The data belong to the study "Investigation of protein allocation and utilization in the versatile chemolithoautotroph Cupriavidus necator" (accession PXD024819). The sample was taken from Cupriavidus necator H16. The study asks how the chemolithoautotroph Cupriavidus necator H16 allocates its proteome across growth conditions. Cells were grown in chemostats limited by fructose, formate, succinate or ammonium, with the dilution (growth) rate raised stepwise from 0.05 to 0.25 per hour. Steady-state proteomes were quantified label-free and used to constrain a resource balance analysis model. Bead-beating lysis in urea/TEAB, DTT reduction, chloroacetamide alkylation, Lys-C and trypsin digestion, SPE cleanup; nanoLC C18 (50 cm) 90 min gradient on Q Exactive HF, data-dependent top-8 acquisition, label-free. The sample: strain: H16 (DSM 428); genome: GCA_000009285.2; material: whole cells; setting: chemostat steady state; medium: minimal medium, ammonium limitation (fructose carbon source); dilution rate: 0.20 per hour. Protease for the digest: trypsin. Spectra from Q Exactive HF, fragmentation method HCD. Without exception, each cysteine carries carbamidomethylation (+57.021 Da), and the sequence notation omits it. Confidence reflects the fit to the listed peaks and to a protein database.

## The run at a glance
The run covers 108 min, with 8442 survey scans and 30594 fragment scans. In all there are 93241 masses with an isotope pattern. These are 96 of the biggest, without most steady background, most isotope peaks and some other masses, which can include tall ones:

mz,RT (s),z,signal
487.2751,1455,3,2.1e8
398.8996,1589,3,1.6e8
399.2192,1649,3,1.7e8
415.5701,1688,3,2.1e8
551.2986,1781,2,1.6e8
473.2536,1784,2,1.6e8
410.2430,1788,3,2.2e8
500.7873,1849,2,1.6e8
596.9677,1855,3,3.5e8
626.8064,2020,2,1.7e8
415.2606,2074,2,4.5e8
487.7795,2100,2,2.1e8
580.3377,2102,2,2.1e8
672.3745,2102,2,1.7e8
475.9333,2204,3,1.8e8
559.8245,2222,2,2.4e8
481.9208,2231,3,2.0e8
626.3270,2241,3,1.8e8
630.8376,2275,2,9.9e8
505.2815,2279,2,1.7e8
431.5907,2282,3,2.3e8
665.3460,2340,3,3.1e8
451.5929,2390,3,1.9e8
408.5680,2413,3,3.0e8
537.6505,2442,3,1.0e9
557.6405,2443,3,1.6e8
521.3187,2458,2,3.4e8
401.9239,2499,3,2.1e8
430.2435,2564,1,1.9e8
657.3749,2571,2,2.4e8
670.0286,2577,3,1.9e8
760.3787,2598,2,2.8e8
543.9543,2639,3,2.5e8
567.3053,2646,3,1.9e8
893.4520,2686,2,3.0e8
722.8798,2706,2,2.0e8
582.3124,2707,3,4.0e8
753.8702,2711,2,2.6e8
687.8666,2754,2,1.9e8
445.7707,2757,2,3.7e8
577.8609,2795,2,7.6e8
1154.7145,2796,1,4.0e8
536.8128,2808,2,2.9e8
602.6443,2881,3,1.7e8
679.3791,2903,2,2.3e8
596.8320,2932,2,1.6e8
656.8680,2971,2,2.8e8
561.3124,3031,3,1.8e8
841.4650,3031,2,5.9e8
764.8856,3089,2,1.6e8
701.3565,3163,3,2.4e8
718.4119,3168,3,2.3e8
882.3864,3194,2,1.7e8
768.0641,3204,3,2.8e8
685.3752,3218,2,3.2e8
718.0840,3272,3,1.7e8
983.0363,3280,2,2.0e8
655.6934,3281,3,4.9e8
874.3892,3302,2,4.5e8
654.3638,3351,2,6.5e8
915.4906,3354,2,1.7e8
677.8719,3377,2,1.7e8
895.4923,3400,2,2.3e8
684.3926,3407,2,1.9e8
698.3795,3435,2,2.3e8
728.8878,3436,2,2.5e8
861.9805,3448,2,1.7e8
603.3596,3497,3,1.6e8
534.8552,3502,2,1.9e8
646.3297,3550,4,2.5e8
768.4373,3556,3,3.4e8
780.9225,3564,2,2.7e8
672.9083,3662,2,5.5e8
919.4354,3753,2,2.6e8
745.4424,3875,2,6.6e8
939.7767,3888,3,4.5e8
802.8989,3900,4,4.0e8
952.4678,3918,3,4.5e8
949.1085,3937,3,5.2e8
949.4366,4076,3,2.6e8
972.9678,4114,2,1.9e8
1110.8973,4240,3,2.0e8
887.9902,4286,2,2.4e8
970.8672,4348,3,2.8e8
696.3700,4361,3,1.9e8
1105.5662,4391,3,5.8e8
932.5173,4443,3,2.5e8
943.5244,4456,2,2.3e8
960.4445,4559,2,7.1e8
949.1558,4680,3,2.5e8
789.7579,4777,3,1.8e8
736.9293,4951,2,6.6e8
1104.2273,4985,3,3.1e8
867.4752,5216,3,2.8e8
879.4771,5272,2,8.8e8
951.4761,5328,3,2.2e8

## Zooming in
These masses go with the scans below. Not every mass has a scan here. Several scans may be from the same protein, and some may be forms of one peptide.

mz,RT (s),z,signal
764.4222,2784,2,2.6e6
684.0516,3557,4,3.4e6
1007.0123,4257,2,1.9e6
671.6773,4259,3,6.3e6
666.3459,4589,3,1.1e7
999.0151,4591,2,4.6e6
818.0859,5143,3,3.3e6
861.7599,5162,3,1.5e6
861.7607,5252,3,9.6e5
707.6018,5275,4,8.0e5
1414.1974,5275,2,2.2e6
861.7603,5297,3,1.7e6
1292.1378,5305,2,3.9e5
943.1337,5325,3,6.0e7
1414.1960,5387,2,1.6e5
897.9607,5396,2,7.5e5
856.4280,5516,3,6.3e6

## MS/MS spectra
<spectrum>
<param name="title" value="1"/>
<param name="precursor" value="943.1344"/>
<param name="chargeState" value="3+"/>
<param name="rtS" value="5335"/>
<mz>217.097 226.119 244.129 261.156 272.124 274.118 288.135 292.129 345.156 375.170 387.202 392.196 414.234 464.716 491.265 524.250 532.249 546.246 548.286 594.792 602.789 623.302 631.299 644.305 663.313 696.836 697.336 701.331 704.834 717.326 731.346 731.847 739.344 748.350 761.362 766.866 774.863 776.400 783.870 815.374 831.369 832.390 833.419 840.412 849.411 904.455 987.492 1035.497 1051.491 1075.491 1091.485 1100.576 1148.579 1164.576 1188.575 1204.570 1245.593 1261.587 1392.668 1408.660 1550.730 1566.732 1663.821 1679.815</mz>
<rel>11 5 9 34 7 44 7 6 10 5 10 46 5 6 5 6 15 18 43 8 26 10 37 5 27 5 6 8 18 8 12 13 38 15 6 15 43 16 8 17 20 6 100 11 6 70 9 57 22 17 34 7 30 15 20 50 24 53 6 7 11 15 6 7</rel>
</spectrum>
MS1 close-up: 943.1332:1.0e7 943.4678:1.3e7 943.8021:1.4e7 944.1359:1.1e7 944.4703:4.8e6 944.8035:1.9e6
Interpreted peaks:
mz,ion
261.156,y2 +NK
392.196,y3 +M
491.265,y4 +V
548.286,y5 +G
663.313,y6 +D
776.400,y7 +L
833.419,y8 +G
904.455,y9 +A
1035.497,y10 +M
1148.579,y11 +L
717.326,b6
831.369,b7 +N
1091.485,b9 +PY
1204.570,b10 +L
1261.587,b11 +G
1408.660,b12 +F
1566.732,b14 +SA
1679.815,b15 +L
244.129,y2-NH3
375.170,y3-NH3
272.124,int(DGV)
274.118,int(GFS-H2O)
292.129,int(GFS)
Candidates, best first:
1. FPDPLM[+15.9949]NPYLGFSALLMAGLDGVMNK, probability 55%
2. PFDPLM[+15.9949]NPYLGFSALLMAGLDGVMNK, probability 45%
Two adjacent residues could be the other way round.
From: Glutamine synthetase (glnA1, Q0K990), if the peptide is right

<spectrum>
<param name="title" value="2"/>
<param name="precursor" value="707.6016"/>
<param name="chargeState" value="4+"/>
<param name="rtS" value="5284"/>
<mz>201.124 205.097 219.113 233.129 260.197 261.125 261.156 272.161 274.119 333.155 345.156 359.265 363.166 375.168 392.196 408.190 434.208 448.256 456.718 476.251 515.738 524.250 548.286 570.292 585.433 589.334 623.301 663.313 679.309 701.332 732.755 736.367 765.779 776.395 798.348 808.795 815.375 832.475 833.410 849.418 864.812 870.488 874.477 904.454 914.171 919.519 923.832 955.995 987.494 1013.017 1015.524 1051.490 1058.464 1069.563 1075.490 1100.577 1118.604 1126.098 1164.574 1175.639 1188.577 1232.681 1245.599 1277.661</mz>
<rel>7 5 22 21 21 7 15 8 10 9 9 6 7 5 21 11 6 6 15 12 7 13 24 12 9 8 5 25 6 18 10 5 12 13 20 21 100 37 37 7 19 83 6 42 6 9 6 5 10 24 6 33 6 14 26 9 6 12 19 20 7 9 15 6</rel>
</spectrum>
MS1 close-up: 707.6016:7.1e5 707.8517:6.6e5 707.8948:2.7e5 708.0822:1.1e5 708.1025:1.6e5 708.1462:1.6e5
Interpreted peaks:
mz,ion
261.156,y2 +NK
392.196,y3 +M
548.286,y5 +GV
663.313,y6 +D
776.395,y7 +L
833.410,y8 +G
904.454,y9 +A
1051.490,y10 +M[+15.9949]
1164.574,y11 +L
1277.661,y12 +L
570.292,b5
701.332,b6 +M
815.375,b7 +N
1075.490,b9 +PY
1188.577,b10 +L
1245.599,b11 +G
375.168,y3-NH3
987.494,y10-CH4SO
1100.577,y11-CH4SO
798.348,b7-NH3
1058.464,b9-NH3
205.097,int(GF)
233.129,int(PY-CO)
261.125,int(PY)
272.161,int(SAL)
363.166,int(GFSA)
Candidates, best first:
1. FPDPLMNPYLGFSALLM[+15.9949]AGLDGVMNK, probability 98%
From: Glutamine synthetase (glnA1, Q0K990)

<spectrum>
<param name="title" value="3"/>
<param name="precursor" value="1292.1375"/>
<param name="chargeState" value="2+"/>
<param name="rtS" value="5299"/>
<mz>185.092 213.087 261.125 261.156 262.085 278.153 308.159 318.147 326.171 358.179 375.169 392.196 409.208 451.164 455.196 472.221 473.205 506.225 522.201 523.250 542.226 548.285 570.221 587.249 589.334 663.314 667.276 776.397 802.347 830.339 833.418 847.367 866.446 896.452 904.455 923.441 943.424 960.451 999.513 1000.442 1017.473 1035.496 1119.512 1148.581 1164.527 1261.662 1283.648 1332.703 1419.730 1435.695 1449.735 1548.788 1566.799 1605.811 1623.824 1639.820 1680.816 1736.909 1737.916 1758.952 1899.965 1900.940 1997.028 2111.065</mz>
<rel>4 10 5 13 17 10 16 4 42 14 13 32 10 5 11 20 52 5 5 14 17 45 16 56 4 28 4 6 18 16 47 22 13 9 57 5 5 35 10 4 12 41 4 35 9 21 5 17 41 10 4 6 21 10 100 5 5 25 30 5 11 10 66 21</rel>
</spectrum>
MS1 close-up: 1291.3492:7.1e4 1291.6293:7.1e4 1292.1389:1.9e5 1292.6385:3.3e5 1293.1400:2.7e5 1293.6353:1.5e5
Relative to scan 2, this peptide measures about 244.12 Da lighter. Recurring here: that scan's y2, y3, y5, y6, y7, y8 and y9. Shifted by that mass: that scan's b5 to 326.171 (b3 here).
Interpreted peaks:
mz,ion
261.156,y2 +NK
392.196,y3 +M
548.285,y5 +GV
663.314,y6 +D
776.397,y7 +L
833.418,y8 +G
904.455,y9 +A
1035.496,y10 +M
1148.581,y11 +L
1261.662,y12 +L
1332.703,y13 +A
1419.730,y14 +S
1566.799,y15 +F
1623.824,y16 +G
1736.909,y17 +L
1899.965,y18 +Y
1997.028,y19 +P
2111.065,y20 +N
213.087,b2 +DP
326.171,b3 +L
473.205,b4 +M[+15.9949]
587.249,b5 +N
847.367,b7 +PY
960.451,b8 +L
1017.473,b9 +G
1435.695,b13
1548.788,b14 +L
375.169,y3-NH3
1605.811,y16-H2O
308.159,b3-H2O
409.208,b4-CH4SO
455.196,b4-H2O
523.250,b5-CH4SO
570.221,b5-NH3
667.276,b6-NH3
830.339,b7-NH3
896.452,b8-CH4SO
943.424,b8-NH3
1000.442,b9-NH3
185.092,a2
261.125,int(LM[+15.9949])
262.085,int(M[+15.9949]N)
358.179,int(PLM[+15.9949])
472.221,int(PLM[+15.9949]N)
522.201,int(M[+15.9949]NPY)
1737.916,y17 isotope
Candidates, best first:
1. DPLM[+15.9949]NPYLGFSALLMAGLDGVMNK, probability 99%
From: Glutamine synthetase (glnA1, Q0K990)

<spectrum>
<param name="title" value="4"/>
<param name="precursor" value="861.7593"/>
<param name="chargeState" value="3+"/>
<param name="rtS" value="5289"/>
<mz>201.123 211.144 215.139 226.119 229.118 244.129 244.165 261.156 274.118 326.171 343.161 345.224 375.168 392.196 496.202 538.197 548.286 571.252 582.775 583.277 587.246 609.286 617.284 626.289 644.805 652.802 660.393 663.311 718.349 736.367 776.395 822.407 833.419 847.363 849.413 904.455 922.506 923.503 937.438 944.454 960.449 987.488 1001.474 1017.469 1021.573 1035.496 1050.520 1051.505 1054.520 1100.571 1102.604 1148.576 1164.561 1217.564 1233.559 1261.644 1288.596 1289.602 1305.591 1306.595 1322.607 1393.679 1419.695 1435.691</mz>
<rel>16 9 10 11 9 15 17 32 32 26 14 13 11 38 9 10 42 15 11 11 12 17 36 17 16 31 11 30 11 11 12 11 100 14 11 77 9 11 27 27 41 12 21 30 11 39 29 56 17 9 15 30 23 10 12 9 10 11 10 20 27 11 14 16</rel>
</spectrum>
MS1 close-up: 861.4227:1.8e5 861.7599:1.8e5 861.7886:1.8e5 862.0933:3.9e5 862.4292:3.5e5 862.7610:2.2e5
The same neutral mass as scan 3, in a different charge state and at about the same time. The peaks in common include scan 3's y3, y5, y6, y7, y8, y9, y10 and y11.
Interpreted peaks:
mz,ion
261.156,y2 +NK
392.196,y3 +M
548.286,y5 +GV
663.311,y6 +D
776.395,y7 +L
833.419,y8 +G
904.455,y9 +A
1035.496,y10 +M
1148.576,y11 +L
326.171,b3 +DPL
587.246,b5 +M[+15.9949]N
847.363,b7 +PY
960.449,b8 +L
1017.469,b9 +G
1322.607,b12 +FSA
1435.691,b13 +L
244.129,y2-NH3
375.168,y3-NH3
1233.559,b11-H2O
1305.591,b12-NH3
201.123,int(LD-CO)
211.144,int(PL)
229.118,int(LD)
343.161,int(GLDG)
Candidates, best first:
1. DPLM[+15.9949]NPYLGFSALLMAGLDGVMNK, probability 98%
From: Glutamine synthetase (glnA1, Q0K990)

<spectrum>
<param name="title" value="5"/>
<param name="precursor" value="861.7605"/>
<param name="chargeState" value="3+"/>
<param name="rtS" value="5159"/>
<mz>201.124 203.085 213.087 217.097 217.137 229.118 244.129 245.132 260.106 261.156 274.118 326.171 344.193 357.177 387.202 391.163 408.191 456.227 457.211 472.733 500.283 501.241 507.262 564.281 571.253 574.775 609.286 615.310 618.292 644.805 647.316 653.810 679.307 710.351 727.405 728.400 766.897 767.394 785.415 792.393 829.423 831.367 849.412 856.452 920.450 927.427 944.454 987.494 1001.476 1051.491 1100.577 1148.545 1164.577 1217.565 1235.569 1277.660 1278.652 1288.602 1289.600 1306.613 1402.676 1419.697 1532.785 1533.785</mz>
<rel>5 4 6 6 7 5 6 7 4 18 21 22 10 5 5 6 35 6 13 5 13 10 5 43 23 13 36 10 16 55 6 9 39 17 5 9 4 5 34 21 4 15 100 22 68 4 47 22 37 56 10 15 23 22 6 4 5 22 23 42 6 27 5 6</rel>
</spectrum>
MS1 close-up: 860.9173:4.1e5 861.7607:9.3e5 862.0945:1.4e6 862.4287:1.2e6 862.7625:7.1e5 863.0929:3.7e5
Interpreted peaks:
mz,ion
261.156,y2 +NK
408.191,y3 +M[+15.9949]
507.262,y4 +V
564.281,y5 +G
679.307,y6 +D
792.393,y7 +L
849.412,y8 +G
920.450,y9 +A
1051.491,y10 +M
1164.577,y11 +L
1277.660,y12 +L
213.087,b2 +PD
326.171,b3 +L
457.211,b4 +M
571.253,b5 +N
831.367,b7 +PY
944.454,b8 +L
1001.476,b9 +G
1148.545,b10 +F
1235.569,b11 +S
1306.613,b12 +A
1419.697,b13 +L
1532.785,b14 +L
244.129,y2-NH3
344.193,y3-CH4SO
391.163,y3-NH3
500.283,y5-CH4SO
615.310,y6-CH4SO
785.415,y8-CH4SO
856.452,y9-CH4SO
987.494,y10-CH4SO
1100.577,y11-CH4SO
927.427,b8-NH3
1217.565,b11-H2O
1288.602,b12-H2O
1402.676,b13-NH3
201.124,int(DL-CO)
203.085,int(MA)
217.137,int(LM-CO)
229.118,int(DL)
245.132,int(LM)
260.106,int(MAG)
357.177,int(AGLD)
456.227,int(LMNP)
1278.652,y12 isotope
1289.600,b12-H2O isotope
1533.785,b14 isotope
Candidates, best first:
1. PDLMNPYLGFSALLMAGLDGVM[+15.9949]NK, probability 45%
2. DPLMNPYLGFSALLMAGLDGVM[+15.9949]NK, probability 30%
3. another sequence or form, probability 25%
Two adjacent residues could be the other way round.

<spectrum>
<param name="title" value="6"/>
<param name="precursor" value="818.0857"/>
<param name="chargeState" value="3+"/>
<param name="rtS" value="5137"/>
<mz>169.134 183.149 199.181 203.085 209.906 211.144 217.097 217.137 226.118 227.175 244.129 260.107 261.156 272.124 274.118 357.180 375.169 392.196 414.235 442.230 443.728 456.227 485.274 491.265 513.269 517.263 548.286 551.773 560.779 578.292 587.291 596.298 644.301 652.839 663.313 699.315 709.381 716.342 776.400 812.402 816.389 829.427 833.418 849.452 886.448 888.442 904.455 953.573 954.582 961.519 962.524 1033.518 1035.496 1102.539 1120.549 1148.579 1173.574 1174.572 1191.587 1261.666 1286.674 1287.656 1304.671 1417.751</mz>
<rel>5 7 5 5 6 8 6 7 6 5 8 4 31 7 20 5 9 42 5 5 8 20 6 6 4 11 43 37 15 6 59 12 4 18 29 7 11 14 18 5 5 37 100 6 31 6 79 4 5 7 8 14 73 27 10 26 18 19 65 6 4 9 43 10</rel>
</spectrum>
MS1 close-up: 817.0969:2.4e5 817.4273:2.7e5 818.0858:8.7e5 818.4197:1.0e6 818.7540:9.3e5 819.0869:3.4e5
Against scan 4, this peptide measures about 131.02 Da lighter. Shared peaks include that scan's y3, y5, y6, y7, y8, y9, y10 and y11. Shifted by that mass: that scan's b5 to 456.227 (b4 here), b7 to 716.342 (b6 here), b8 to 829.427 (b7 here), b9 to 886.448 (b8 here), b12 to 1191.587 (b11 here).
Interpreted peaks:
mz,ion
261.156,y2 +NK
392.196,y3 +M
491.265,y4 +V
548.286,y5 +G
663.313,y6 +D
776.400,y7 +L
833.418,y8 +G
904.455,y9 +A
1035.496,y10 +M
1148.579,y11 +L
1261.666,y12 +L
211.144,b2 +PL
456.227,b4 +MN
716.342,b6 +PY
829.427,b7 +L
886.448,b8 +G
1033.518,b9 +F
1120.549,b10 +S
1191.587,b11 +A
1304.671,b12 +L
1417.751,b13 +L
244.129,y2-NH3
375.169,y3-NH3
816.389,y8-NH3
443.728,y9-H2O²⁺
699.315,b6-NH3
1102.539,b10-H2O
1173.574,b11-H2O
183.149,a2
199.181,int(LL-CO)
203.085,int(MA)
227.175,int(LL)
260.107,int(MAG)
272.124,int(DGV)
357.180,int(AGLD)
1174.572,b11-H2O isotope
Candidates, best first:
1. PLMNPYLGFSALLMAGLDGVMNK, probability 99%
From: Glutamine synthetase (glnA1, Q0K990)

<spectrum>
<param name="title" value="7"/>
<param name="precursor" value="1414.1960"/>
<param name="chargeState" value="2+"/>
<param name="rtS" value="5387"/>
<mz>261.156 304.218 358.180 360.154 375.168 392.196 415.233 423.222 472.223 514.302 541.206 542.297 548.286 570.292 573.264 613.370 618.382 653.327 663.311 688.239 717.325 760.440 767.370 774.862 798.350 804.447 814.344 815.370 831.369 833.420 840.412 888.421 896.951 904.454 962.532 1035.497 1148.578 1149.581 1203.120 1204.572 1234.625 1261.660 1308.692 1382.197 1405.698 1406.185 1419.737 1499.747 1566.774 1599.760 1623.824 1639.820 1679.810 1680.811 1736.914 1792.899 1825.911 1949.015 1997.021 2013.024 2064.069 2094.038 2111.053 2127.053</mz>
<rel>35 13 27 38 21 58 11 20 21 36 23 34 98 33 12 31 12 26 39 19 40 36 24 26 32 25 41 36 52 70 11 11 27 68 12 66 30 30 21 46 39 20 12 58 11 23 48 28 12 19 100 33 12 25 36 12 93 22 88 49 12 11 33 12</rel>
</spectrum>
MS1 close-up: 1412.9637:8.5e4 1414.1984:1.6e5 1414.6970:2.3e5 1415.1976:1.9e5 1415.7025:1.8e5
The same neutral mass as scan 2, in a different charge state, but 2 min later. A modification may sit on another residue here, which would move the fragments between the two sites. The peaks in common include scan 2's b5, y2, y3, y5, y6, y8 and y9.
Interpreted peaks:
mz,ion
261.156,y2 +NK
392.196,y3 +M
548.286,y5 +GV
663.311,y6 +D
833.420,y8 +GL
904.454,y9 +A
1035.497,y10 +M
1148.578,y11 +L
1261.660,y12 +L
1419.737,y14 +SA
1623.824,y16 +GF
1736.914,y17 +L
1997.021,y19 +PY
2111.053,y20 +N
1234.625,y23²⁺ +PLM[+15.9949]
360.154,b3 +FPD
570.292,b5 +PL
717.325,b6 +M[+15.9949]
831.369,b7 +N
1204.572,b10 +PYL
1679.810,b15
1792.899,b16 +L
375.168,y3-NH3
2094.038,y20-NH3
653.327,b6-CH4SO
767.370,b7-CH4SO
814.344,b7-NH3
542.297,a5
1382.197,p-CH4SO²⁺
1405.698,p-NH3²⁺
358.180,int(PLM[+15.9949])
423.222,int(PDPL)
472.223,int(PLM[+15.9949]N)
1149.581,y11 isotope
Candidates, best first:
1. FPDPLM[+15.9949]NPYLGFSALLMAGLDGVMNK, probability 98%
From: Glutamine synthetase (glnA1, Q0K990)

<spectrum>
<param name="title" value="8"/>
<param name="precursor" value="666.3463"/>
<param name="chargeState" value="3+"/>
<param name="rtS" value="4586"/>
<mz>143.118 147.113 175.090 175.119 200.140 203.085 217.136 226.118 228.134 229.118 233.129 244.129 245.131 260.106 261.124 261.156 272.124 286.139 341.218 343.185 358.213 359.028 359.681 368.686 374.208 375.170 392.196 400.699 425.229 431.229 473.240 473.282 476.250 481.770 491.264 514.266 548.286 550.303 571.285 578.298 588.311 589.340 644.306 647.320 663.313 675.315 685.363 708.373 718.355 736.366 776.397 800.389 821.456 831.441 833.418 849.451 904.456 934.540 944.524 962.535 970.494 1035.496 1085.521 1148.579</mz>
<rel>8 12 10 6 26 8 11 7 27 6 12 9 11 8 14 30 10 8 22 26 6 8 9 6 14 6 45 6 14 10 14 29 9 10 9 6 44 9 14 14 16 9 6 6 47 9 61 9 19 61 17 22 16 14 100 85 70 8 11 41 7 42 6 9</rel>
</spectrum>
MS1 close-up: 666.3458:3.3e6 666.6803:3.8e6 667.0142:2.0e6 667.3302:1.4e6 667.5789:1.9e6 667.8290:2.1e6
Compared with scan 6, the neutral mass is about 455.22 Da lighter. The peaks in common include scan 6's y4, y5, y6, y7, y8, y9, y10 and y11. Shifted by that mass: scan 6's b6 to 261.124 (b2 here), b7 to 374.208 (b3 here), b8 to 431.229 (b4 here), b9 to 578.298 (b5 here), b11 to 736.366 (b7 here).
Interpreted peaks:
mz,ion
147.113,y1 +K
261.156,y2 +N
392.196,y3 +M
491.264,y4 +V
548.286,y5 +G
663.313,y6 +D
776.397,y7 +L
833.418,y8 +G
904.456,y9 +A
1035.496,y10 +M
1148.579,y11 +L
261.124,b2 +PY
374.208,b3 +L
431.229,b4 +G
578.298,b5 +F
736.366,b7 +SA
849.451,b8 +L
962.535,b9 +L
244.129,y2-NH3
375.170,y3-NH3
647.320,b6-H2O
718.355,b7-H2O
831.441,b8-H2O
944.524,b9-H2O
233.129,a2
550.303,a5
708.373,a7
821.456,a8
934.540,a9
175.090,int(MA-CO)
203.085,int(MA)
217.136,int(LM-CO)
229.118,int(LD)
245.131,int(LM)
260.106,int(MAG)
272.124,int(DGV)
286.139,int(GLD)
Candidates, best first:
1. PYLGFSALLMAGLDGVMNK, probability 99%
From: Glutamine synthetase (glnA1, Q0K990)

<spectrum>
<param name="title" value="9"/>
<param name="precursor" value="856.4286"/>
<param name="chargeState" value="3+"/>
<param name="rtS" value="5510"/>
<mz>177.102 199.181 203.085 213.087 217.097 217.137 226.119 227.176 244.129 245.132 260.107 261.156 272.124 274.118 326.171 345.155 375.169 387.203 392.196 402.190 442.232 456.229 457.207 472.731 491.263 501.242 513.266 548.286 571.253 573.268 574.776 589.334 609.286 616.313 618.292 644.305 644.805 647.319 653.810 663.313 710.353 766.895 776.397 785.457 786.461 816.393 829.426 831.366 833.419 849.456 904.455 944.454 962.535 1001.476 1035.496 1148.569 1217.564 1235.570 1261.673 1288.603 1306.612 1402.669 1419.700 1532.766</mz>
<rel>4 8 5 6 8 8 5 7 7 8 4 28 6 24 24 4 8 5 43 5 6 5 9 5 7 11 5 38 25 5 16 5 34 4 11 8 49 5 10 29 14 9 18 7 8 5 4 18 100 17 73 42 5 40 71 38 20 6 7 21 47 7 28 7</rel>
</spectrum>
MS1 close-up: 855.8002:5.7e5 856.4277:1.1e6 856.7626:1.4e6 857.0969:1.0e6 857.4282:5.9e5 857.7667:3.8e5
Compared with scan 4, the neutral mass is about 15.99 Da lighter. The peaks in common include scan 4's y2, y3, y5, y6, y7, y8, y9 and y10. Moved by the same mass: that scan's b5 to 571.253, b7 to 831.366, b8 to 944.454, b9 to 1001.476, b12 to 1306.612.
Interpreted peaks:
mz,ion
261.156,y2 +NK
392.196,y3 +M
491.263,y4 +V
548.286,y5 +G
663.313,y6 +D
776.397,y7 +L
833.419,y8 +G
904.455,y9 +A
1035.496,y10 +M
1261.673,y12 +LL
213.087,b2 +DP
326.171,b3 +L
457.207,b4 +M
571.253,b5 +N
831.366,b7 +PY
944.454,b8 +L
1001.476,b9 +G
1235.570,b11 +FS
1306.612,b12 +A
1419.700,b13 +L
244.129,y2-NH3
375.169,y3-NH3
816.393,y8-NH3
1217.564,b11-H2O
1288.603,b12-H2O
1402.669,b13-NH3
199.181,int(LL-CO)
203.085,int(MA)
217.137,int(LM-CO)
227.176,int(LL)
245.132,int(LM)
260.107,int(MAG)
272.124,int(DGV)
456.229,int(PLMN)
Candidates, best first:
1. DPLMNPYLGFSALLMAGLDGVMNK, probability 70%
2. PDLMNPYLGFSALLMAGLDGVMNK, probability 25%
Two adjacent residues could be the other way round.
From: Glutamine synthetase (glnA1, Q0K990), if the peptide is right

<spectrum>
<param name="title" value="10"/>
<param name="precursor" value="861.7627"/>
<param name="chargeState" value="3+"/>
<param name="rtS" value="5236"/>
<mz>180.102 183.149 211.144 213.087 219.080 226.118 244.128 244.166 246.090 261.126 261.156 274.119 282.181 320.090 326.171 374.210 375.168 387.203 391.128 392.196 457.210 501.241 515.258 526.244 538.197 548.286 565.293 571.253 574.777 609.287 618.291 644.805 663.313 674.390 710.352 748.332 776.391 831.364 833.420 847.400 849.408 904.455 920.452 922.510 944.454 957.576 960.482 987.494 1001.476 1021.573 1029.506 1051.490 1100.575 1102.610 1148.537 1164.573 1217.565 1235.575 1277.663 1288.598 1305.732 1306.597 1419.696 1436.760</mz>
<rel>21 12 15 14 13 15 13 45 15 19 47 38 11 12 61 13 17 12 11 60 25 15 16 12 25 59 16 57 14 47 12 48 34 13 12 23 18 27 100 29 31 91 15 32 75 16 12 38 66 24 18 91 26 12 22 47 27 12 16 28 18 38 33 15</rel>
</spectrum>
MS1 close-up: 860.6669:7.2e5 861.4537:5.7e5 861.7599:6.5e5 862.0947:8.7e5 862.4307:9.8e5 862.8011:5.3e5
Same neutral mass as scan 3, at another charge. A modification may sit on another residue here, which would move the fragments between the two sites. The peaks in common include scan 3's b3, y2, y3, y5, y6, y7, y8 and y9.
Interpreted peaks:
mz,ion
261.156,y2 +NK
392.196,y3 +M
548.286,y5 +GV
663.313,y6 +D
776.391,y7 +L
833.420,y8 +G
904.455,y9 +A
1051.490,y10 +M[+15.9949]
526.244,y10²⁺
1164.573,y11 +L
1277.663,y12 +L
213.087,b2 +DP
326.171,b3 +L
457.210,b4 +M
571.253,b5 +N
831.364,b7 +PY
944.454,b8 +L
1001.476,b9 +G
1148.537,b10 +F
1235.575,b11 +S
1419.696,b13 +AL
244.128,y2-NH3
375.168,y3-NH3
987.494,y10-CH4SO
1100.575,y11-CH4SO
1217.565,b11-H2O
1288.598,b12-H2O
183.149,int(PL-CO)
211.144,int(PL)
219.080,int(M[+15.9949]A)
246.090,int(MN)
261.126,int(LM[+15.9949])
374.210,int(PYL)
Candidates, best first:
1. DPLMNPYLGFSALLM[+15.9949]AGLDGVMNK, probability 90%
2. PDLMNPYLGFSALLM[+15.9949]AGLDGVMNK, probability 5%
Two adjacent residues could be the other way round.
From: Glutamine synthetase (glnA1, Q0K990)

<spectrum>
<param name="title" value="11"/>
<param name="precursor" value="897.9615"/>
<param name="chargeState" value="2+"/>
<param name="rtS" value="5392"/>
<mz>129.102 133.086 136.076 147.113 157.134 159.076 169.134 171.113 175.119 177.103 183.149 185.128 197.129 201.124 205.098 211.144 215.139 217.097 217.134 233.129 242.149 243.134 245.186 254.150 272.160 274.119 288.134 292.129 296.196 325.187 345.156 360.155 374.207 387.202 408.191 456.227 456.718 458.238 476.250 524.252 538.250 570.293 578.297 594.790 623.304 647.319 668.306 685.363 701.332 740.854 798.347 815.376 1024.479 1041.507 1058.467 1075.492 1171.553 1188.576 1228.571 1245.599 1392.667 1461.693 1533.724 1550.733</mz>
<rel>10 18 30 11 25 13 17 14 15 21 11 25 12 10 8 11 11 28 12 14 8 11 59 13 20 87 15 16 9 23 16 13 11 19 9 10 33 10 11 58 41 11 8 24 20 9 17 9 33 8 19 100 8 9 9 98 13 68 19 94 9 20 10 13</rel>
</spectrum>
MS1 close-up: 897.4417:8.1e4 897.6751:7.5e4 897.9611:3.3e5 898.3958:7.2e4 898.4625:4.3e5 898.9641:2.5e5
Interpreted peaks:
mz,ion
245.186,y2 +LL
360.155,b3 +PFD
570.293,b5 +PL
701.332,b6 +M
815.376,b7 +N
1075.492,b9 +PY
1188.576,b10 +L
1245.599,b11 +G
1392.667,b12 +F
1550.733,b14 +SA
798.347,b7-NH3
1058.467,b9-NH3
1171.553,b10-NH3
1228.571,b11-NH3
1461.693,b13-H2O
217.134,a2
157.134,int(AL-CO)
159.076,int(SA)
171.113,int(LG)
177.103,int(GF-CO)
183.149,int(PL-CO)
185.128,int(AL)
205.098,int(GF)
211.144,int(PL)
254.150,int(SAL-H2O)
272.160,int(SAL)
274.119,int(GFS-H2O)
292.129,int(GFS)
374.207,int(PYL)
456.227,int(PLMN)
578.297,int(PYLGF)
136.076,imm Y
Candidates, best first:
1. PFDPLMNPYLGFSALL, probability 55%
2. FPDPLMNPYLGFSALL, probability 20%
3. another sequence or form, probability 25%
Two adjacent residues could be the other way round.

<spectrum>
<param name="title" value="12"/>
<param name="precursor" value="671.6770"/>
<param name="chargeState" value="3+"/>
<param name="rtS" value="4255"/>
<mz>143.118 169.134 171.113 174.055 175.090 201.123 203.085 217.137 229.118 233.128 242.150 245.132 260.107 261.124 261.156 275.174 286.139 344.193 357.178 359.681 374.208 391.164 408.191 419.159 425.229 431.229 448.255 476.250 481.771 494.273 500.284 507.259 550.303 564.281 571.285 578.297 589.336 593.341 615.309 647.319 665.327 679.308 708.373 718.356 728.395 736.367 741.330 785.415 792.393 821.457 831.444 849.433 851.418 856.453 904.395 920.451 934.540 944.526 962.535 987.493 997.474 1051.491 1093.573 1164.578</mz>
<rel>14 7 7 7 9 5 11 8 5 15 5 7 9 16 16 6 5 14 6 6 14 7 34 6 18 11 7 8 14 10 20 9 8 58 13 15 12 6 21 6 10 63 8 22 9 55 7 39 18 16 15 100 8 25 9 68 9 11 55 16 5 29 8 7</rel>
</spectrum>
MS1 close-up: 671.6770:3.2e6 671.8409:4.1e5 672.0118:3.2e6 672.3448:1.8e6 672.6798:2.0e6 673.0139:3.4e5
Compared with scan 8, the neutral mass is about 15.99 Da heavier. Recurring here: that scan's b2, b3, b4, b5, b7, b9 and y2. Moved by the same mass: scan 8's y3 to 408.191, y4 to 507.259, y5 to 564.281, y6 to 679.308, y7 to 792.393.
Interpreted peaks:
mz,ion
261.156,y2 +NK
408.191,y3 +M[+15.9949]
507.259,y4 +V
564.281,y5 +G
679.308,y6 +D
792.393,y7 +L
920.451,y9 +AG
1051.491,y10 +M
1164.578,y11 +L
261.124,b2 +PY
374.208,b3 +L
431.229,b4 +G
578.297,b5 +F
665.327,b6 +S
736.367,b7 +A
962.535,b9 +LL
1093.573,b10 +M
344.193,y3-CH4SO
391.164,y3-NH3
500.284,y5-CH4SO
615.309,y6-CH4SO
728.395,y7-CH4SO
785.415,y8-CH4SO
856.453,y9-CH4SO
987.493,y10-CH4SO
647.319,b6-H2O
831.444,b8-H2O
944.526,b9-H2O
233.128,a2
550.303,a5
708.373,a7
934.540,a9
143.118,int(LG-CO)
171.113,int(LG)
175.090,int(MA-CO)
201.123,int(LD-CO)
203.085,int(MA)
217.137,int(LM-CO)
229.118,int(LD)
242.150,int(AGL)
245.132,int(LM)
260.107,int(MAG)
286.139,int(GLD)
357.178,int(AGLD)
419.159,int(DGVM[+15.9949])
Candidates, best first:
1. PYLGFSALLMAGLDGVM[+15.9949]NK, probability 99%
From: Glutamine synthetase (glnA1, Q0K990)

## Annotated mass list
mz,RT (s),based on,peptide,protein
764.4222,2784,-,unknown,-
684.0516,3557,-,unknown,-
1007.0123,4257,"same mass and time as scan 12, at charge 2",PYLGFSALLMAGLDGVM[+15.9949]NK,glnA1
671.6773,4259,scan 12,PYLGFSALLMAGLDGVM[+15.9949]NK,glnA1
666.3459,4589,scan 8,PYLGFSALLMAGLDGVMNK,glnA1
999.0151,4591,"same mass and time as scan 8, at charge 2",PYLGFSALLMAGLDGVMNK,glnA1
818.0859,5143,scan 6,PLMNPYLGFSALLMAGLDGVMNK,glnA1
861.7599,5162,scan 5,PDLMNPYLGFSALLMAGLDGVM[+15.9949]NK (only a guess),-
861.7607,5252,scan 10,DPLMNPYLGFSALLM[+15.9949]AGLDGVMNK,glnA1
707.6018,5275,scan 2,FPDPLMNPYLGFSALLM[+15.9949]AGLDGVMNK,glnA1
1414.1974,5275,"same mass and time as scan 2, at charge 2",FPDPLMNPYLGFSALLM[+15.9949]AGLDGVMNK,glnA1
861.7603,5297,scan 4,DPLM[+15.9949]NPYLGFSALLMAGLDGVMNK,glnA1
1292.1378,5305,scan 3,DPLM[+15.9949]NPYLGFSALLMAGLDGVMNK,glnA1
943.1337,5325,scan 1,FPDPLM[+15.9949]NPYLGFSALLMAGLDGVMNK (uncertain),"glnA1, if the peptide is right"
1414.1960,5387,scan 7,FPDPLM[+15.9949]NPYLGFSALLMAGLDGVMNK,glnA1
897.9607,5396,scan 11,PFDPLMNPYLGFSALL (uncertain),-
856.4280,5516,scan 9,DPLMNPYLGFSALLMAGLDGVMNK (uncertain),"glnA1, if the peptide is right"

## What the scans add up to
- Scans 2, 3, 4, 6, 7, 8, 10 and 12: 4 peptides of Glutamine synthetase (glnA1, Q0K990). These scans cover residues 363-388 of its 471 residues. Scans 1 and 9 may belong here too.